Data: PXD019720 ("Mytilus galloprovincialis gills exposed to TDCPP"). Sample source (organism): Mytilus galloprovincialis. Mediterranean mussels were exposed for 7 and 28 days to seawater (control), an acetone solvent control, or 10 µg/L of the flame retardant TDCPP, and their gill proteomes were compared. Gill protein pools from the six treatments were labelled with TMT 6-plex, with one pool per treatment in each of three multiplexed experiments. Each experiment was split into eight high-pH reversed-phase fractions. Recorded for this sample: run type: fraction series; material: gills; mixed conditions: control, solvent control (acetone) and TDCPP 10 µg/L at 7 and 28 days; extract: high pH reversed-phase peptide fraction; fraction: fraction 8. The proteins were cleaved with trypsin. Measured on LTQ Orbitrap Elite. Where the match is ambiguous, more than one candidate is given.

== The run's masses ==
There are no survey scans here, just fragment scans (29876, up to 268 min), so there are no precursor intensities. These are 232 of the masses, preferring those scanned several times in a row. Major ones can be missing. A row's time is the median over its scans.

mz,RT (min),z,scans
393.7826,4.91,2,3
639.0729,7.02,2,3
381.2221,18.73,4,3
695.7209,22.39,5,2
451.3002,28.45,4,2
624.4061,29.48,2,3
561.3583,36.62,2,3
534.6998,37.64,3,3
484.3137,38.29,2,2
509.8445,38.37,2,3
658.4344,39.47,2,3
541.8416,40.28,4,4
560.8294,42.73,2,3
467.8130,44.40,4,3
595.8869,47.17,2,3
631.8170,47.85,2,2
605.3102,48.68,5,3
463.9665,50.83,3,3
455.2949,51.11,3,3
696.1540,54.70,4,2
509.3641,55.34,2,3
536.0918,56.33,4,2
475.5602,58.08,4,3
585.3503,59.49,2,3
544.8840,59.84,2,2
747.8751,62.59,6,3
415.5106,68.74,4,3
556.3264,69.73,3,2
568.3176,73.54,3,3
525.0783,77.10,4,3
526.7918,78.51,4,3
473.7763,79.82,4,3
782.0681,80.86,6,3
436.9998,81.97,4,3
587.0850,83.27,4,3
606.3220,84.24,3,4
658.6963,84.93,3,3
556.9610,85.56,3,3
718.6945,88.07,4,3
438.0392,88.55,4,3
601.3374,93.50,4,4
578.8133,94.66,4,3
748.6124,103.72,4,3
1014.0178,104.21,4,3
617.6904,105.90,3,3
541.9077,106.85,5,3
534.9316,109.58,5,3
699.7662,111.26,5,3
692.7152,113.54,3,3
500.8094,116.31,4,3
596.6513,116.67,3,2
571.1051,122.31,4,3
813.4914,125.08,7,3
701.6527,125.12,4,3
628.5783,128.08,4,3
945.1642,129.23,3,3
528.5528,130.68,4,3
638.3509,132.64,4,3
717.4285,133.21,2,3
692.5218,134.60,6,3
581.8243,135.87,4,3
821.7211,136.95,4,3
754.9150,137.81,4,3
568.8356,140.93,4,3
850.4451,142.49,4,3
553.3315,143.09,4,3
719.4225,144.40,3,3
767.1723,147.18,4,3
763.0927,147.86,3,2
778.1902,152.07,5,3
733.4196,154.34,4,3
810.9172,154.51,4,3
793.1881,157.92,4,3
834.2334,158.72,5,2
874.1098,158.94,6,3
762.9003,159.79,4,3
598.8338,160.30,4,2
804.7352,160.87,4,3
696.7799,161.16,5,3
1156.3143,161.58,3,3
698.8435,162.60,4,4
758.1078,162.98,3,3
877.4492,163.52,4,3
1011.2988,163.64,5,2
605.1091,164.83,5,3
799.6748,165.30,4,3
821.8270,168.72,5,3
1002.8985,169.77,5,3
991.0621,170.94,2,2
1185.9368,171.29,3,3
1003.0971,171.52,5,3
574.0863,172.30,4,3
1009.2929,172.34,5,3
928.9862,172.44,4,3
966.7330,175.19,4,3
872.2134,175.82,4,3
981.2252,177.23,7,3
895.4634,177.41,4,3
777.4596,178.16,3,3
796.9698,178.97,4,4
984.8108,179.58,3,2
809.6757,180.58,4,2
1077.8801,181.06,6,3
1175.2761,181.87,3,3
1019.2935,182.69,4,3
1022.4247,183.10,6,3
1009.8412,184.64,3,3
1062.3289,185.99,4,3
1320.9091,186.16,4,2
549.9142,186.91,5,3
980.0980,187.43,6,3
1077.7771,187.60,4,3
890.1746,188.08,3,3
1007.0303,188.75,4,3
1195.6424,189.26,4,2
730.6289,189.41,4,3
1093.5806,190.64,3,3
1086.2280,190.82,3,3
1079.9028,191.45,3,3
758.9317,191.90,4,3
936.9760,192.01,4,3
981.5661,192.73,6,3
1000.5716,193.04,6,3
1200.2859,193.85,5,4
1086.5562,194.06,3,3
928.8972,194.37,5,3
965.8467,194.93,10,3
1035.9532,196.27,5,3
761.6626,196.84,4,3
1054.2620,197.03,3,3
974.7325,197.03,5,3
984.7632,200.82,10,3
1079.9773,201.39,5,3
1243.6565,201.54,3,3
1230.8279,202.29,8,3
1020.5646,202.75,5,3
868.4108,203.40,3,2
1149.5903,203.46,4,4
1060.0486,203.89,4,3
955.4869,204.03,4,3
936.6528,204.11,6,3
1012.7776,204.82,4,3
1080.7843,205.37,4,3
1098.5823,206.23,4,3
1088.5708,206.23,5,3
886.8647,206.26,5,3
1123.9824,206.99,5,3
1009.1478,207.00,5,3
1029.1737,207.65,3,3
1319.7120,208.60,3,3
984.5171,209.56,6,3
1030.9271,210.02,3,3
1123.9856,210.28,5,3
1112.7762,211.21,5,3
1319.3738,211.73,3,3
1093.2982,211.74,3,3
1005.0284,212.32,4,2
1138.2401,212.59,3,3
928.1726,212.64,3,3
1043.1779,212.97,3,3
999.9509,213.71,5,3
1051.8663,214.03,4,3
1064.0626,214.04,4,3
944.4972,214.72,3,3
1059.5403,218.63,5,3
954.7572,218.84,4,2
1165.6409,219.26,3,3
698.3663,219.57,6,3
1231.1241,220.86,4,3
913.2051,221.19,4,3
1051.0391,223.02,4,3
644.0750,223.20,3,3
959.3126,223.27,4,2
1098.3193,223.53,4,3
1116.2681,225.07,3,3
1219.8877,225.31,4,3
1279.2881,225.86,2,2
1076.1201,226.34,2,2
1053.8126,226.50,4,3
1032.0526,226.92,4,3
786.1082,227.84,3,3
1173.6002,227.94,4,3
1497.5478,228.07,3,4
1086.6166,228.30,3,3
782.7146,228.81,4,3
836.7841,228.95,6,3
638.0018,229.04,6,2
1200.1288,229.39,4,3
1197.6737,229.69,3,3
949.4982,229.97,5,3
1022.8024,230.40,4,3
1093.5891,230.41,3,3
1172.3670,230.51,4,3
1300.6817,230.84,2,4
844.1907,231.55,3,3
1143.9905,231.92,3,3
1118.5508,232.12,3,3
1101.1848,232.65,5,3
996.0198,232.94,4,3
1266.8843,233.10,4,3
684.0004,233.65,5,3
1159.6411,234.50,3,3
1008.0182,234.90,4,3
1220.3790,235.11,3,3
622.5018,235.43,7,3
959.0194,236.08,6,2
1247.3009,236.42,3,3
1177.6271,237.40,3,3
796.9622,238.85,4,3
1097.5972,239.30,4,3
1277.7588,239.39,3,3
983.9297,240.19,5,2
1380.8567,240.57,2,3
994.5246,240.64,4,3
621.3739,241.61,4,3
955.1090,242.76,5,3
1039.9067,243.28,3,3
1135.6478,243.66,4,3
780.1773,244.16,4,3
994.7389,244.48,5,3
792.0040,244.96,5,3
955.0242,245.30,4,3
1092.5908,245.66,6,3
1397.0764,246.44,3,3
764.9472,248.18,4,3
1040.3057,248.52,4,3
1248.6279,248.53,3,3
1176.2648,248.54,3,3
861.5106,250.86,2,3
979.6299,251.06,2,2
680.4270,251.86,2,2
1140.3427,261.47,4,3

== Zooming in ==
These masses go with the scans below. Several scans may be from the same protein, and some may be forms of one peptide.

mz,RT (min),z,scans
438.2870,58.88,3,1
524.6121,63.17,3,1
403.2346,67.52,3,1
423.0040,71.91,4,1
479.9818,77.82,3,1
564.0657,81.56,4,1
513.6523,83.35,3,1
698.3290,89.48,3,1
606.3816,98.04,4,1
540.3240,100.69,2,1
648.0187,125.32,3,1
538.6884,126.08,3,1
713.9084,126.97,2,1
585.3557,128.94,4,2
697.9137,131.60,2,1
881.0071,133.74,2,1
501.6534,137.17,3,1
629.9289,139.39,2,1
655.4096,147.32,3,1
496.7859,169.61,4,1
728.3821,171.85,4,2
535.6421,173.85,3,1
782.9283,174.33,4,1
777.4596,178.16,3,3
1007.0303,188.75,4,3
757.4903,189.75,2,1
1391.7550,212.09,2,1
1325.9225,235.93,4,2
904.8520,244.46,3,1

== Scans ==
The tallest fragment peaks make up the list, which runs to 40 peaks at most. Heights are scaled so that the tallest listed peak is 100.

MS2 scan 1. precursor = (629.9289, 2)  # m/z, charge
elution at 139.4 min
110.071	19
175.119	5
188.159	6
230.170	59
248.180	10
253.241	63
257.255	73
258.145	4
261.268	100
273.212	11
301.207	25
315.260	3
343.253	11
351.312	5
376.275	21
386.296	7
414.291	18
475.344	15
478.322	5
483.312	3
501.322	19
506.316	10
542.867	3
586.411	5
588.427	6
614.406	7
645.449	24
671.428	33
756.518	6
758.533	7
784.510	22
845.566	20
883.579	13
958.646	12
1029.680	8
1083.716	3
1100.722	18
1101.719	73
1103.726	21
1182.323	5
Hits:
1) (+229.16)-ALSLGLVK(+229.16): 99%
Protein: 26S proteasome non-ATPase regulatory subunit 13 (MGAL_10B048711, A0A8B6FUG8)
What each peak is: cleaved tag 230.170 | internal-SLG 258.145 | a1 273.212 | b1 301.207 | y1 376.275 | a2 386.296 | b2 414.291 | y2 475.344 | b3-H2O 483.312 | b3 501.322 | a4 586.411 | y3 588.427 | b4 614.406 | y4 645.449 | b5 671.428 | a6 756.518 | y5 758.533 | b6 784.510 | y6 845.566 | b7 883.579 | y7 958.646

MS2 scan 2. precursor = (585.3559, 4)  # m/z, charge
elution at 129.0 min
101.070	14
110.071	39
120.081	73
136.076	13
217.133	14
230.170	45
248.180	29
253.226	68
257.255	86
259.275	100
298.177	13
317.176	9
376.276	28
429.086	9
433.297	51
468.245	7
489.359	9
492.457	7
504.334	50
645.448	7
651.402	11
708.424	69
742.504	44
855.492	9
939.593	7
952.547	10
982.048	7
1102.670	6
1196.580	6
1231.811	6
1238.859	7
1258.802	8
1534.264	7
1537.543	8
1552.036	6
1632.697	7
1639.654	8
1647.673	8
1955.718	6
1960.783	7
Hits:
1) (+229.16)-K(+229.16)RPSLAFQPFGFAGK(+229.16): 99%
Protein: Cytochrome P450, family 20, subfamily A (MGAL_10B066262, A0A8B6EUB2)
What each peak is: immonium Q 101.070 | immonium F 120.081 | cleaved tag 230.170 | internal-PSL 298.177 | y1 376.276 | y2 433.297 | y3 504.334 | y4 651.402 | y5 708.424 | y6 855.492 | y7 952.547 | b7 1258.802

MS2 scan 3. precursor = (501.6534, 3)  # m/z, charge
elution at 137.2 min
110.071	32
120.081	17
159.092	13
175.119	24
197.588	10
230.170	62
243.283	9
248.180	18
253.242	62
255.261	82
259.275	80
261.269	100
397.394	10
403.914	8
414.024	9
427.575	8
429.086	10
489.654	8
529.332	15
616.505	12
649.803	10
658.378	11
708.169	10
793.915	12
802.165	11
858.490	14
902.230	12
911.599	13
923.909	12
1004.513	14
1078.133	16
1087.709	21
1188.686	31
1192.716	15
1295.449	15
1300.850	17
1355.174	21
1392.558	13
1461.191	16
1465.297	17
Hits:
1) (+229.16)-WLETVLK(+229.16)R: 75%
2) anything else: 25%
Protein: Protein kinase domain-containing protein (MGAL_10B061119, A0A8B6EB92), if the peptide is right
What each peak is: immonium W 159.092 | y1 175.119 | cleaved tag 230.170 | b2 529.332 | b3 658.378 | b5 858.490 | y7 1087.709

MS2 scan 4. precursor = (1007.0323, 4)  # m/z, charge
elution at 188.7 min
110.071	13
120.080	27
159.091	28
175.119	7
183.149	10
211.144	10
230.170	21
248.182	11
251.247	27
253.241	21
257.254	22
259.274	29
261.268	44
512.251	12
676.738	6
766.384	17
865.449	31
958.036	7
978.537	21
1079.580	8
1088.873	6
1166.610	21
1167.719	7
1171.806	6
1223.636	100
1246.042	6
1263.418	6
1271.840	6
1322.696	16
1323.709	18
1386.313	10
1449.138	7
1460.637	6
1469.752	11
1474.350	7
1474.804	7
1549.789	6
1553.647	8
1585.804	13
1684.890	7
Hits:
1) (+229.16)-EHTLVK(+229.16)PYQGSGASMPLWDFVGSTLVTNNYVR: 90%
Protein: Lectin, mannose-binding 2 (MGAL_10B082932, A0A8B6ECB0)
What each peak is: immonium H 110.071 | immonium F 120.080 | immonium W 159.091 | y1 175.119 | internal-PL-CO 183.149 | internal-PL 211.144 | cleaved tag 230.170 | internal-PLWD 512.251 | y6 766.384 | y7 865.449 | y8 978.537 | y9 1079.580 | y10 1166.610 | y11 1223.636 | y12 1322.696 | y12 13C 1323.709 | y13 1469.752

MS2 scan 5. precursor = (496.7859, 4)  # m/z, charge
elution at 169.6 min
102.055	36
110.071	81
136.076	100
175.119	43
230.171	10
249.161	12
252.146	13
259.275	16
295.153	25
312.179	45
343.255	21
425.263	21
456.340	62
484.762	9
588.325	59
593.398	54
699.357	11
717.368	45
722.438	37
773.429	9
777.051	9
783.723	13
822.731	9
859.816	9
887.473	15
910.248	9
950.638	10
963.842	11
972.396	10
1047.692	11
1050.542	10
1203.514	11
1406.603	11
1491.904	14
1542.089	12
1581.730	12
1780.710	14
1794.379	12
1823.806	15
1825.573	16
Hits:
1) (+229.16)-ILHEVLYGLEYIHR: 99%
Protein: Protein kinase domain-containing protein (MGAL_10B061119, A0A8B6EB92)
What each peak is: immonium E 102.055 | immonium H 110.071 | immonium Y 136.076 | y1 175.119 | cleaved tag 230.171 | y2-NH3 295.153 | y2 312.179 | b1 343.255 | y3 425.263 | b2 456.340 | y4 588.325 | b3 593.398 | y5-H2O 699.357 | y5 717.368 | b4 722.438 | y7 887.473 | y8 1050.542

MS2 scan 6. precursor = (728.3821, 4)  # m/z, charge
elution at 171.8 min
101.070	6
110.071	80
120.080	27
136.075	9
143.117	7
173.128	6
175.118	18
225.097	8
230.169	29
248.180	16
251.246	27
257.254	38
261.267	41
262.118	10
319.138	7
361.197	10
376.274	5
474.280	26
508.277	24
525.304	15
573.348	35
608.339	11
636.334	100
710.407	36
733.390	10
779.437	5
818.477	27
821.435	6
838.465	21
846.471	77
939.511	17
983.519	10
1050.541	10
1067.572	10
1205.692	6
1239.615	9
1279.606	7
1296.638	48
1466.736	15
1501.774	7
Hits:
1) (+229.16)-MFQPLHSLNFGIGGDQTQHVLWR: 99%
Protein: Platelet-activating factor acetylhydrolase IB subunit beta/gamma (MGAL_10B041475, A0A8B6F6J2)
What each peak is: immonium Q 101.070 | immonium H 110.071 | immonium F 120.080 | y1 175.118 | internal-HS 225.097 | cleaved tag 230.169 | internal-NF 262.118 | internal-NFG 319.138 | y2 361.197 | y3 474.280 | b2 508.277 | y4 573.348 | a3 608.339 | b3 636.334 | y5 710.407 | b4 733.390 | a5 818.477 | y6-NH3 821.435 | y6 838.465 | b5 846.471 | y7 939.511 | y8-NH3 1050.541 | y8 1067.572 | y10 1239.615 | y11-NH3 1279.606 | y11 1296.638 | y13 1466.736 | b11 1501.774

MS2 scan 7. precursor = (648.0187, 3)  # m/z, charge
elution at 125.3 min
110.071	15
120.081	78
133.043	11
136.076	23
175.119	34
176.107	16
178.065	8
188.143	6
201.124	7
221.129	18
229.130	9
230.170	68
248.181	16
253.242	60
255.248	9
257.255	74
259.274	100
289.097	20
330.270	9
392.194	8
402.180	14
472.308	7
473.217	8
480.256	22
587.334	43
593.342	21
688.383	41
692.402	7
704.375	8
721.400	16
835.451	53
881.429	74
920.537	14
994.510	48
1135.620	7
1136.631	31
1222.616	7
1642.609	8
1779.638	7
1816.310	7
Hits:
1) FTNK(+229.16)DIIC(+57.02)QIAYAR: 99%
Protein: Large ribosomal subunit protein uL18 (MGAL_10B016514, A0A8B6GGN9)
What each peak is: immonium F 120.081 | immonium C(cam) 133.043 | immonium Y 136.076 | y1 175.119 | a2 221.129 | y2-NH3 229.130 | cleaved tag 230.170 | internal-C(+57.02)Q 289.097 | y3-NH3 392.194 | internal-IC(+57.02)Q 402.180 | internal-NK(+229.16) 472.308 | internal-C(+57.02)QIA 473.217 | y4 480.256 | internal-NK(+229.16)D 587.334 | y5 593.342 | internal-TNK(+229.16)D 688.383 | y6-NH3 704.375 | y6 721.400 | b5 835.451 | y7 881.429 | y8 994.510 | y10 1222.616

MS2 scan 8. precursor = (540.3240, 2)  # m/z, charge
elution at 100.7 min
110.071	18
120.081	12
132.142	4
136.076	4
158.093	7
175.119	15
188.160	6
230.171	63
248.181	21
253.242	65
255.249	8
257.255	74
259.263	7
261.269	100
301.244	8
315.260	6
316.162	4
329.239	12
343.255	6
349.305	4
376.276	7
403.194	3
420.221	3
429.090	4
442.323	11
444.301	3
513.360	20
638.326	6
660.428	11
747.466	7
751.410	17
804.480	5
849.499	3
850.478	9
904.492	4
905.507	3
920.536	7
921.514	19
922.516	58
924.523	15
Hits:
1) (+229.16)-VLAFSGTR: 99%
Protein: Leucine-rich repeat-containing protein 16 (MGAL_10B003826, A0A8B6BI20)
What each peak is: immonium F 120.081 | y1-NH3 158.093 | y1 175.119 | cleaved tag 230.171 | a1 301.244 | y3-NH3 316.162 | b1 329.239 | y4-NH3 403.194 | y4 420.221 | b2 442.323 | b3 513.360 | y6 638.326 | b4 660.428 | b5 747.466 | y7 751.410 | b6 804.480

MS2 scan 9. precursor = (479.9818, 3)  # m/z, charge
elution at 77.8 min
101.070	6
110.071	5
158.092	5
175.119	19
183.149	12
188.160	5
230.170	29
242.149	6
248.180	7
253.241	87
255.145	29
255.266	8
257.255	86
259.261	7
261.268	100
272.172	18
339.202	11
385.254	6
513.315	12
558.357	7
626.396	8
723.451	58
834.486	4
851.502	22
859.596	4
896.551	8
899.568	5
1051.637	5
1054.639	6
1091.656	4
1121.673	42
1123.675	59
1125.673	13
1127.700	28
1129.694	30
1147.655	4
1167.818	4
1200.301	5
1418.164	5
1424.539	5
Hits:
1) (+229.16)-K(+229.16)QPIQLPR: 99%
Protein: Drebrin-like protein (MGAL_10B017490, A0A8B6H197)
What each peak is: immonium Q 101.070 | y1-NH3 158.092 | y1 175.119 | cleaved tag 230.170 | y2-NH3 255.145 | y2 272.172 | internal-QPI 339.202 | y3 385.254 | y4 513.315 | y5 626.396 | y6 723.451 | y7-NH3 834.486 | y7 851.502

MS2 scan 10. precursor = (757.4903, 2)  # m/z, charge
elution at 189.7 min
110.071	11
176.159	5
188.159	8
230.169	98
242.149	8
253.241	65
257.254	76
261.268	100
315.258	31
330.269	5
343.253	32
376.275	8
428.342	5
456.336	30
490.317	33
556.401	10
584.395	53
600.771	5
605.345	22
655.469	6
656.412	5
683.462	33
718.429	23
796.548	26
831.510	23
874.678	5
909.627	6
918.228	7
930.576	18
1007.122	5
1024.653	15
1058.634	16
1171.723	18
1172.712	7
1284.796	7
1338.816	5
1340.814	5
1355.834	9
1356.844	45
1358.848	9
Hits:
1) (+229.16)-ILQVLLDNK(+229.16): 99%
Protein: Poly [ADP-ribose] polymerase (MGAL_10B083871, A0A8B6CDI4)
What each peak is: cleaved tag 230.169 | internal-LQ 242.149 | a1 315.258 | b1 343.253 | y1 376.275 | a2 428.342 | b2 456.336 | y2 490.317 | a3 556.401 | b3 584.395 | y3 605.345 | a4 655.469 | b4 683.462 | y4 718.429 | b5 796.548 | y5 831.510 | b6 909.627 | y6 930.576 | b7 1024.653 | y7 1058.634 | y8 1171.723

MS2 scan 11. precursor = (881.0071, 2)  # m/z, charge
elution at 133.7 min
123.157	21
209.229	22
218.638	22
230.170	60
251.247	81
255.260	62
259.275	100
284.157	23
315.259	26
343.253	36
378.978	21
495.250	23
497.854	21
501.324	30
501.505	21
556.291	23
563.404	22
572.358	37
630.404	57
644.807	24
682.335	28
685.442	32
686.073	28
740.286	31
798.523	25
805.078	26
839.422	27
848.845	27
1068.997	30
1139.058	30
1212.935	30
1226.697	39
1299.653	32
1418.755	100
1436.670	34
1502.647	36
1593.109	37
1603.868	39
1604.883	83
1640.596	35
Hits:
1) (+229.16)-LGTAILSNTGSQLTR: 85%
2) anything else: 15%
Protein: Leucine-rich repeat-containing protein 16 (MGAL_10B003826, A0A8B6BI20)
What each peak is: cleaved tag 230.170 | a1 315.259 | b1 343.253 | b3 501.324 | b4 572.358 | b5 685.442 | b6 798.523 | b11-H2O 1226.697 | y14 1418.755

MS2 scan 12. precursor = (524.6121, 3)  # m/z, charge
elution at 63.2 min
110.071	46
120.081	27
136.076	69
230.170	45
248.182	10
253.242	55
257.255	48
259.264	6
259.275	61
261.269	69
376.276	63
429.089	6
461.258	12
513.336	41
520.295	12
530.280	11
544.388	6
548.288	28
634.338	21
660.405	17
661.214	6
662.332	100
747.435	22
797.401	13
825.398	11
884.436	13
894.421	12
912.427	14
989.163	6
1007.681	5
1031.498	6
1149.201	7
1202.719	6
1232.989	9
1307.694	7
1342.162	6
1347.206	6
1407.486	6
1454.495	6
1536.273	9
Hits:
1) (+229.16)-SSGSNYSFHK(+229.16): 99%
Protein: Drebrin-like protein (MGAL_10B017490, A0A8B6H197)
What each peak is: immonium H 110.071 | immonium F 120.081 | immonium Y 136.076 | cleaved tag 230.170 | y1 376.276 | b3 461.258 | y2 513.336 | a4 520.295 | b4-H2O 530.280 | b4 548.288 | a5 634.338 | y3 660.405 | b5 662.332 | y4 747.435 | a6 797.401 | b6 825.398 | a7 884.436 | b7-H2O 894.421 | b7 912.427

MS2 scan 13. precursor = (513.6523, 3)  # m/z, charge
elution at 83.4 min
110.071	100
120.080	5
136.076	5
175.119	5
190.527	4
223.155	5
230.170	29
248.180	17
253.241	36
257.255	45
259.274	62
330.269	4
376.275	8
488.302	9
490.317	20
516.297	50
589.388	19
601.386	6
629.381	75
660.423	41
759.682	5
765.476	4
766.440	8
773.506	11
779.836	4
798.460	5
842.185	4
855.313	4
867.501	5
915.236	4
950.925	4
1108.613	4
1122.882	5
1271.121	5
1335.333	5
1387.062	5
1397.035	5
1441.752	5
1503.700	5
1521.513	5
Hits:
1) (+229.16)-QSALHIAVNK(+229.16): 99%
Protein: Poly [ADP-ribose] polymerase (MGAL_10B083871, A0A8B6CDI4)
What each peak is: immonium H 110.071 | cleaved tag 230.170 | y1 376.275 | a3 488.302 | y2 490.317 | b3 516.297 | y3 589.388 | a4 601.386 | b4 629.381 | y4 660.423 | b5 766.440 | y5 773.506

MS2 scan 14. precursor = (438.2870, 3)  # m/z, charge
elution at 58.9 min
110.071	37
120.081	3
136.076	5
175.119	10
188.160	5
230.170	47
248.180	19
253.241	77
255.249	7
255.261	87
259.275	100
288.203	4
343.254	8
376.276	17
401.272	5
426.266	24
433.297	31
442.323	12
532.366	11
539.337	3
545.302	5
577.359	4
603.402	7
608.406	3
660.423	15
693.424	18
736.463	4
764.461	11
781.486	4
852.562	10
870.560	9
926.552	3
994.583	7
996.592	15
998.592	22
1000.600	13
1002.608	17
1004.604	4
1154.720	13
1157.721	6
Hits:
1) (+229.16)-GRPLGAVGK(+229.16): 99%
Protein: Homeobox protein SIX2 (MGAL_10B094026, A0A8B6HCY9)
What each peak is: cleaved tag 230.170 | y1 376.276 | b2-NH3 426.266 | y2 433.297 | y3 532.366 | y4 603.402 | y5 660.423 | b5-NH3 693.424 | b6-NH3 764.461 | b6 781.486 | y7 870.560

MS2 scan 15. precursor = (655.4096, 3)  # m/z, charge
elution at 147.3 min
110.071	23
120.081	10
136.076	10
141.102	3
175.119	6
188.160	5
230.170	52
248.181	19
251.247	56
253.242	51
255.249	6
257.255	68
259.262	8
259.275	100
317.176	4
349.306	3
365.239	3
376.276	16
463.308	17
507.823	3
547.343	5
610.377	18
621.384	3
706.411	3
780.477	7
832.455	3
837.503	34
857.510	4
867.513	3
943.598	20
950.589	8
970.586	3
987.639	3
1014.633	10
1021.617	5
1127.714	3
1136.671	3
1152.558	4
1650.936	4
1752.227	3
Hits:
1) (+229.16)-K(+229.16)ELNAIGGLFSK(+229.16): 99%
Protein: Uncharacterized protein (MGAL_10B063474, A0A8B6DMY0)
What each peak is: immonium F 120.081 | cleaved tag 230.170 | y1 376.276 | y2 463.308 | b5^2+ 507.823 | y3 610.377 | b8^2+ 621.384 | y5 780.477 | y6 837.503 | b4 943.598 | y7 950.589 | b5 1014.633 | y8 1021.617 | b6 1127.714

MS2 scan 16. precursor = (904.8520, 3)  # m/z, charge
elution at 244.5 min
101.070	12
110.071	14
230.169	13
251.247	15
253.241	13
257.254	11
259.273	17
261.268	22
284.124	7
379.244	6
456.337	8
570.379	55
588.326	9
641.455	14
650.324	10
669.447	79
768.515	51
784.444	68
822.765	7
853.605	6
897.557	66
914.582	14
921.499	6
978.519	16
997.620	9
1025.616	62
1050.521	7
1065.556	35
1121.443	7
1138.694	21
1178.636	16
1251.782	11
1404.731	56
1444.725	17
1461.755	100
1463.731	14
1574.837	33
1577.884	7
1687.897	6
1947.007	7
Hits:
1) (+229.16)-LLNVVEQLIGPEISGHPVWNLR: 99%
Protein: Uncharacterized protein (MGAL_10B063965, A0A8B6E9W8)
What each peak is: immonium Q 101.070 | immonium H 110.071 | cleaved tag 230.169 | internal-GPE 284.124 | b2 456.337 | b3 570.379 | y4 588.326 | a4 641.455 | b4 669.447 | b5 768.515 | y6 784.444 | b6 897.557 | y7 921.499 | y8 978.519 | a7 997.620 | b7 1025.616 | y9 1065.556 | b8 1138.694 | y10 1178.636 | b9 1251.782 | y12 1404.731 | y13-NH3 1444.725 | y13 1461.755 | y14 1574.837

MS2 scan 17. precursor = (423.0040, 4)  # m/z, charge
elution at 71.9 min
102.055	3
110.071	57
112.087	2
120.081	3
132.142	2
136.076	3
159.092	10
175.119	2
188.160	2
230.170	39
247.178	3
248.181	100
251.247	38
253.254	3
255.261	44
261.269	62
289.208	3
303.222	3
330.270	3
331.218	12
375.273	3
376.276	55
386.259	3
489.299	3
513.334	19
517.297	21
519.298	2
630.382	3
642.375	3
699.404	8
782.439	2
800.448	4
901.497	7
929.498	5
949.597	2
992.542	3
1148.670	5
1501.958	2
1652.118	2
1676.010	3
Hits: no peptide assigned

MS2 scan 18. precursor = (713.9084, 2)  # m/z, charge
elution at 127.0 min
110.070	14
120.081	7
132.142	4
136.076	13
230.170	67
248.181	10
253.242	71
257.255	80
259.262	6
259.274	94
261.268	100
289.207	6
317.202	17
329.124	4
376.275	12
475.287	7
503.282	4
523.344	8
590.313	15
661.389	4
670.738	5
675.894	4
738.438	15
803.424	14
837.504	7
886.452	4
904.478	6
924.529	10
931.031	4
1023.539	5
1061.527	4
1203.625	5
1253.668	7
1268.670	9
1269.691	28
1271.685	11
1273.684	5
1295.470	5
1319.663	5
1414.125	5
Hits:
1) (+229.16)-SWSVNTFK(+229.16): 99%
Protein: Arfaptin (MGAL_10B009913, A0A8B6EKJ7)
What each peak is: immonium F 120.081 | cleaved tag 230.170 | a1 289.207 | b1 317.202 | y1 376.275 | a2 475.287 | b2 503.282 | y2 523.344 | b3 590.313 | y4 738.438 | b5 803.424 | y5 837.504 | b6 904.478 | y6 924.529

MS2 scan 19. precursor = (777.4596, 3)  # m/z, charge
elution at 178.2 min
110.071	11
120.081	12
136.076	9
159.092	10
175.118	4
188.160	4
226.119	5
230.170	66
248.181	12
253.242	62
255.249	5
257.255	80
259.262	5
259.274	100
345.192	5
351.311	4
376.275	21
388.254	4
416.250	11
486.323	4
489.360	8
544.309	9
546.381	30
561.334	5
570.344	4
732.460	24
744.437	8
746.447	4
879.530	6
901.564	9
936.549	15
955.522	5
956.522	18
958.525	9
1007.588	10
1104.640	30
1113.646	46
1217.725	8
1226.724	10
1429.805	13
Hits:
1) (+229.16)-WQK(+229.16)PDLPAGFWGLK(+229.16): 99%
Protein: Uncharacterized protein (MGAL_10B063965, A0A8B6E9W8)
What each peak is: immonium F 120.081 | immonium W 159.092 | internal-PAG 226.119 | cleaved tag 230.170 | y1 376.275 | a1 388.254 | b1 416.250 | y2 489.360 | b2 544.309 | y3 546.381 | internal-K(+229.16)PD 570.344 | y4 732.460 | y5 879.530 | b3 901.564 | y6 936.549 | y7 1007.588 | y8 1104.640 | b5 1113.646 | y9 1217.725 | b6 1226.724 | y11 1429.805

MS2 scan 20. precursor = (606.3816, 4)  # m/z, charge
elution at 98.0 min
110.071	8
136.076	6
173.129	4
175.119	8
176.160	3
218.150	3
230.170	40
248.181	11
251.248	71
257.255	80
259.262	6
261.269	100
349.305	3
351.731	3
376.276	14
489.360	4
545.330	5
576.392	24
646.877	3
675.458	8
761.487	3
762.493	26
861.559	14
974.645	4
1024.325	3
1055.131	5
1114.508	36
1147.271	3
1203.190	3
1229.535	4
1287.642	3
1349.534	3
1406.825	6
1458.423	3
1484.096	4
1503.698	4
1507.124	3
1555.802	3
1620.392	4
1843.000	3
Hits:
1) (+229.16)-K(+229.16)STSGGK(+229.16)DIVSVSLK(+229.16): 99%
Protein: Uncharacterized protein (MGAL_10B077567, A0A8B6HIW0)
What each peak is: cleaved tag 230.170 | y1 376.276 | y2 489.360 | y3 576.392 | y4 675.458 | y5 762.493 | y6 861.559 | y7 974.645

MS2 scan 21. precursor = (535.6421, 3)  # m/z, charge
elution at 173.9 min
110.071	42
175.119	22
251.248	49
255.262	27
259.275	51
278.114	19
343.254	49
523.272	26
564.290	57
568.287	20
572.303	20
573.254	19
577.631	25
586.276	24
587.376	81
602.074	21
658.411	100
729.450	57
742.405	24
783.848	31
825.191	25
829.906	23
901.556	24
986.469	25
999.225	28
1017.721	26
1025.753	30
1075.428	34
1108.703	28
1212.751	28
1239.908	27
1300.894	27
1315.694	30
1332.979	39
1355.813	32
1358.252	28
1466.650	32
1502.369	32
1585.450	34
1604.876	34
Hits:
1) (+229.16)-LPFAAAQIGNAFR: 99%
Protein: Glycine--tRNA ligase (MGAL_10B063688, A0A8B6D126)
What each peak is: y1 175.119 | b1 343.254 | y5 564.290 | b3 587.376 | b4 658.411 | b5 729.450

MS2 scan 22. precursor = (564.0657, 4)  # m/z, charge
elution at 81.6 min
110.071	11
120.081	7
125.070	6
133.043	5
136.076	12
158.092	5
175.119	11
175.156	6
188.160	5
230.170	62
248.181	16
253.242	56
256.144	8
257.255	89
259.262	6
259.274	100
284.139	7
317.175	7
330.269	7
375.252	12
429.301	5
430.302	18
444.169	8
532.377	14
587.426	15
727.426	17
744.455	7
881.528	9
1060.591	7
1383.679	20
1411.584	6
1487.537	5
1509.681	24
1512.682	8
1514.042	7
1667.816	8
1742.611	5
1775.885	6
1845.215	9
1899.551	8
Hits:
1) (+229.16)-K(+229.16)PWC(+57.02)YTTNPDK(+229.16)R: 99%
Protein: Metalloendopeptidase (MGAL_10B021822, A0A8B6HR08)
What each peak is: immonium C(cam) 133.043 | immonium Y 136.076 | y1-NH3 158.092 | y1 175.119 | cleaved tag 230.170 | y2 532.377 | b1 587.426 | y4-NH3 727.426 | y4 744.455 | y7 1060.591 | y9 1383.679

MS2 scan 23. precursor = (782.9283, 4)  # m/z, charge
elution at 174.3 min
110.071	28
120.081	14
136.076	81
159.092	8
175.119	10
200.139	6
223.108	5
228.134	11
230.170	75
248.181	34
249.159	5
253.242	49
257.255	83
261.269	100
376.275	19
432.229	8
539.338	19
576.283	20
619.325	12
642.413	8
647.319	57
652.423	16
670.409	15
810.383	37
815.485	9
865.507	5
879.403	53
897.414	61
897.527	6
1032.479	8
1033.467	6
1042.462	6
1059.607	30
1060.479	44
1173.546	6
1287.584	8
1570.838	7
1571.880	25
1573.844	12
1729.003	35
Hits:
1) (+229.16)-SDGSAYSYINLPTNK(+229.16)PFYLYK(+229.16): 99%
Protein: Apextrin C-terminal domain-containing protein (MGAL_10B070013, A0A8B6EE30)
What each peak is: immonium F 120.081 | immonium Y 136.076 | internal-IN-CO 200.139 | internal-IN 228.134 | cleaved tag 230.170 | y1 376.275 | b2 432.229 | y2 539.338 | b4 576.283 | a5 619.325 | b5 647.319 | y3 652.423 | internal-PTNK(+229.16) 670.409 | b6 810.383 | y4 815.485 | b7-H2O 879.403 | b7 897.414 | a8 1032.479 | b8-H2O 1042.462 | y6 1059.607 | b8 1060.479 | y10 1729.003

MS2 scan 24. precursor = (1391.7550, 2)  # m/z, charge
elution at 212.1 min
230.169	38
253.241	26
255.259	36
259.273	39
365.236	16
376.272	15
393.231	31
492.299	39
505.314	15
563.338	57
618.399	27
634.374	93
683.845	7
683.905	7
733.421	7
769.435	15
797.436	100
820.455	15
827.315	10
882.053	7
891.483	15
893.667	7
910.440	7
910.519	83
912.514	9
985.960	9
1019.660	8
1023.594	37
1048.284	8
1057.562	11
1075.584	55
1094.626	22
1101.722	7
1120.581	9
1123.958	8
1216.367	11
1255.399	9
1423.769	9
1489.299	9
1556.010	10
Hits:
1) (+229.16)-YVAAYLLASLGGNANPSASDLEK(+229.16): 99%
Protein: Large ribosomal subunit protein P2 (p2, B6ZCB1)
What each peak is: cleaved tag 230.169 | a1 365.236 | y1 376.272 | b1 393.231 | b2 492.299 | y2 505.314 | b3 563.338 | y3 618.399 | b4 634.374 | y4 733.421 | a5 769.435 | b5 797.436 | y5 820.455 | y6 891.483 | b6 910.519 | b7 1023.594 | y8-H2O 1057.562 | y8 1075.584 | b8 1094.626

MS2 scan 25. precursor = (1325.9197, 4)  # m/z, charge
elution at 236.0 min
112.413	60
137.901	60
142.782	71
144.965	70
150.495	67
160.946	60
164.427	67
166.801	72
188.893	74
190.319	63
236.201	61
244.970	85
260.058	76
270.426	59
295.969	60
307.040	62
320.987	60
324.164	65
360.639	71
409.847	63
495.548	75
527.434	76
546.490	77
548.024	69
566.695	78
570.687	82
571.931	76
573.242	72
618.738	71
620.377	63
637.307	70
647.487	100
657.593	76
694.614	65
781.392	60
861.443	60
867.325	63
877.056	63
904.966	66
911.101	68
Hits: none found

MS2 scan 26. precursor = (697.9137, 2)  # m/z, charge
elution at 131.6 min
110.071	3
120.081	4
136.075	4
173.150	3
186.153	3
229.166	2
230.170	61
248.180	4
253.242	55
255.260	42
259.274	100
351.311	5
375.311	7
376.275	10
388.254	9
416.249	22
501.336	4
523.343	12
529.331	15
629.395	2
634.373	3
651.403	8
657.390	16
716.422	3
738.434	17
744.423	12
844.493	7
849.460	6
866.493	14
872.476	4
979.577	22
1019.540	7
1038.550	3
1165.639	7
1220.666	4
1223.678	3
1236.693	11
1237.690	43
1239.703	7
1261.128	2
Hits:
1) (+229.16)-WLQSQFK(+229.16): 99%
Protein: C-type lectin domain-containing protein (MGAL_10B070121, A0A8B6HL76)
What each peak is: immonium F 120.081 | cleaved tag 230.170 | y1 376.275 | a1 388.254 | b1 416.249 | a2 501.336 | y2 523.343 | b2 529.331 | a3 629.395 | y3-NH3 634.373 | y3 651.403 | b3 657.390 | y4 738.434 | b4 744.423 | y5-NH3 849.460 | y5 866.493 | b5 872.476 | y6 979.577 | b6 1019.540

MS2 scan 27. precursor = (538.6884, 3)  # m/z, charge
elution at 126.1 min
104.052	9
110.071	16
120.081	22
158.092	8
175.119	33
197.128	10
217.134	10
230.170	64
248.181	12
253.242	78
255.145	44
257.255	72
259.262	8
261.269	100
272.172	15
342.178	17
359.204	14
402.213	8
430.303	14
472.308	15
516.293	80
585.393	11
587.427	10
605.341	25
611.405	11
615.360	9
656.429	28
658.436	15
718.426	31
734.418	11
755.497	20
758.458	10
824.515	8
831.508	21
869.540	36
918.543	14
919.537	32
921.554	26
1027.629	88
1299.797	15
Hits:
1) (+229.16)-K(+229.16)PVILFVPSR: 98%
Protein: U5 small nuclear ribonucleoprotein 200 kDa helicase (MGAL_10B073814, A0A8B6CVL6)
What each peak is: immonium F 120.081 | y1-NH3 158.092 | y1 175.119 | cleaved tag 230.170 | y3-NH3 342.178 | y3 359.204 | b1 587.427 | y5 605.341 | y6 718.426 | y7 831.508 | y9 1027.629

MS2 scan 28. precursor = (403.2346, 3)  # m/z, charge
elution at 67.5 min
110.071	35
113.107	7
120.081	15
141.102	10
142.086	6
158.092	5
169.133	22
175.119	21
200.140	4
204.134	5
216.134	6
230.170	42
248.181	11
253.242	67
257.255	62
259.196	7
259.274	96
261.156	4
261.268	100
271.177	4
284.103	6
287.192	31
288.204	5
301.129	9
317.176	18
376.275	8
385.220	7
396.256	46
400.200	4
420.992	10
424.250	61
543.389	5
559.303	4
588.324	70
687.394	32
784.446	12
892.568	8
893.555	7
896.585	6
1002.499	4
Hits:
1) (+229.16)-GHPVWNLR: 75%
2) (+229.16)-GHPVWNIR: 20%
Mass alone cannot separate the I and L versions.
Protein: Uncharacterized protein (MGAL_10B063965, A0A8B6E9W8)
What each peak is, taking the likeliest candidate: immonium H 110.071 | y1-NH3 158.092 | y1 175.119 | cleaved tag 230.170 | a1 259.196 | b3^2+ 261.156 | y2-NH3 271.177 | b1 287.192 | y2 288.204 | y3-NH3 385.220 | a2 396.256 | internal-VWN 400.200 | b2 424.250 | y4 588.324 | y5 687.394 | y6 784.446

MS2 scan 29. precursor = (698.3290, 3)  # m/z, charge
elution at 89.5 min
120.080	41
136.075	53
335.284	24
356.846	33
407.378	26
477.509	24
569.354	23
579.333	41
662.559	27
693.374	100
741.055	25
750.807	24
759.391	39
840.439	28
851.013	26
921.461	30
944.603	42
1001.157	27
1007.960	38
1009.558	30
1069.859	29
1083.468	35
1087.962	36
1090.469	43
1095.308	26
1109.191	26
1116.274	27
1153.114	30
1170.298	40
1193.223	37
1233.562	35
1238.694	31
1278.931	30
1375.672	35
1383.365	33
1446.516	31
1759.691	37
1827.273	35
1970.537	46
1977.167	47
Hits:
1) (+229.16)-SYVNFYSGSGC(+57.02)SSHVGR: 75%
2) anything else: 25%
Protein: Metalloendopeptidase (MGAL_10B021822, A0A8B6HR08), if the peptide is right
What each peak is: immonium F 120.080 | immonium Y 136.075 | b3 579.333 | b4 693.374 | b5 840.439 | y11 1090.469

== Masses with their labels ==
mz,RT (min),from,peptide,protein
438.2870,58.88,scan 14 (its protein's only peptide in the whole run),(+229.16)-GRPLGAVGK(+229.16),Homeobox protein SIX2 (A0A8B6HCY9) (rests on one peptide)
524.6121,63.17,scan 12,(+229.16)-SSGSNYSFHK(+229.16),Drebrin-like protein (A0A8B6H197)
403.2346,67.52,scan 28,(+229.16)-GHPVWNLR (I or L uncertain),Uncharacterized protein (A0A8B6E9W8)
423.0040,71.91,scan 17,unlabelled,-
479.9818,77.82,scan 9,(+229.16)-K(+229.16)QPIQLPR,Drebrin-like protein (A0A8B6H197)
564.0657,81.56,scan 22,(+229.16)-K(+229.16)PWC(+57.02)YTTNPDK(+229.16)R,Metalloendopeptidase (A0A8B6HR08)
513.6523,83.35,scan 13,(+229.16)-QSALHIAVNK(+229.16),Poly [ADP-ribose] polymerase (A0A8B6CDI4)
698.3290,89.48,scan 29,(+229.16)-SYVNFYSGSGC(+57.02)SSHVGR (uncertain),"Metalloendopeptidase (A0A8B6HR08), if the peptide is right"
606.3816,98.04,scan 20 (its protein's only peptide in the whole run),(+229.16)-K(+229.16)STSGGK(+229.16)DIVSVSLK(+229.16),Uncharacterized protein (A0A8B6HIW0) (rests on one peptide)
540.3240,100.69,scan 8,(+229.16)-VLAFSGTR,Leucine-rich repeat-containing protein 16 (A0A8B6BI20)
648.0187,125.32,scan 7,FTNK(+229.16)DIIC(+57.02)QIAYAR,Large ribosomal subunit protein uL18 (A0A8B6GGN9)
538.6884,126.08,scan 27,(+229.16)-K(+229.16)PVILFVPSR,U5 small nuclear ribonucleoprotein 200 kDa helicase (A0A8B6CVL6)
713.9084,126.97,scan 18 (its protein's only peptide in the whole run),(+229.16)-SWSVNTFK(+229.16),Arfaptin (A0A8B6EKJ7) (rests on one peptide)
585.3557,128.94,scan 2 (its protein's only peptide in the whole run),(+229.16)-K(+229.16)RPSLAFQPFGFAGK(+229.16),"Cytochrome P450, family 20, subfamily A (A0A8B6EUB2) (rests on one peptide)"
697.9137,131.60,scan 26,(+229.16)-WLQSQFK(+229.16),C-type lectin domain-containing protein (A0A8B6HL76)
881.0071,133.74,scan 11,(+229.16)-LGTAILSNTGSQLTR,Leucine-rich repeat-containing protein 16 (A0A8B6BI20)
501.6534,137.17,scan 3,(+229.16)-WLETVLK(+229.16)R (uncertain),"Protein kinase domain-containing protein (A0A8B6EB92), if the peptide is right"
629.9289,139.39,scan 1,(+229.16)-ALSLGLVK(+229.16),26S proteasome non-ATPase regulatory subunit 13 (A0A8B6FUG8)
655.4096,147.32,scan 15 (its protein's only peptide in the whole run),(+229.16)-K(+229.16)ELNAIGGLFSK(+229.16),Uncharacterized protein (A0A8B6DMY0) (rests on one peptide)
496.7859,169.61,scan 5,(+229.16)-ILHEVLYGLEYIHR,Protein kinase domain-containing protein (A0A8B6EB92)
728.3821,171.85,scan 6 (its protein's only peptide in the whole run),(+229.16)-MFQPLHSLNFGIGGDQTQHVLWR,Platelet-activating factor acetylhydrolase IB subunit beta/gamma (A0A8B6F6J2) (rests on one peptide)
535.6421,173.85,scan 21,(+229.16)-LPFAAAQIGNAFR,Glycine--tRNA ligase (A0A8B6D126)
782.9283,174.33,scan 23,(+229.16)-SDGSAYSYINLPTNK(+229.16)PFYLYK(+229.16),Apextrin C-terminal domain-containing protein (A0A8B6EE30)
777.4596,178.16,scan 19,(+229.16)-WQK(+229.16)PDLPAGFWGLK(+229.16),Uncharacterized protein (A0A8B6E9W8)
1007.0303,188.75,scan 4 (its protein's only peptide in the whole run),(+229.16)-EHTLVK(+229.16)PYQGSGASMPLWDFVGSTLVTNNYVR,"Lectin, mannose-binding 2 (A0A8B6ECB0) (rests on one peptide)"
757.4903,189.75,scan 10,(+229.16)-ILQVLLDNK(+229.16),Poly [ADP-ribose] polymerase (A0A8B6CDI4)
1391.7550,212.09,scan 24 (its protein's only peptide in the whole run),(+229.16)-YVAAYLLASLGGNANPSASDLEK(+229.16),Large ribosomal subunit protein P2 (B6ZCB1) (rests on one peptide)
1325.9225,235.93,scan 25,unlabelled,-
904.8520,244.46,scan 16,(+229.16)-LLNVVEQLIGPEISGHPVWNLR,Uncharacterized protein (A0A8B6E9W8)

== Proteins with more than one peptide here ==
- Scans 8 and 11: 2 peptides of Leucine-rich repeat-containing protein 16 (MGAL_10B003826, A0A8B6BI20). These scans cover residues 47-54 and 279-293 of its 1574 residues.
- Scans 9 and 12: 2 peptides of Drebrin-like protein (MGAL_10B017490, A0A8B6H197). These scans cover residues 135-144 and 334-341 of its 547 residues.
- Scans 10 and 13: 2 peptides of Poly [ADP-ribose] polymerase (MGAL_10B083871, A0A8B6CDI4). These scans cover residues 537-545 and 556-565 of its 1012 residues.
- Scans 16, 19 and 28: 3 peptides of Uncharacterized protein (MGAL_10B063965, A0A8B6E9W8). These scans cover residues 129-150 and 277-290 of its 373 residues.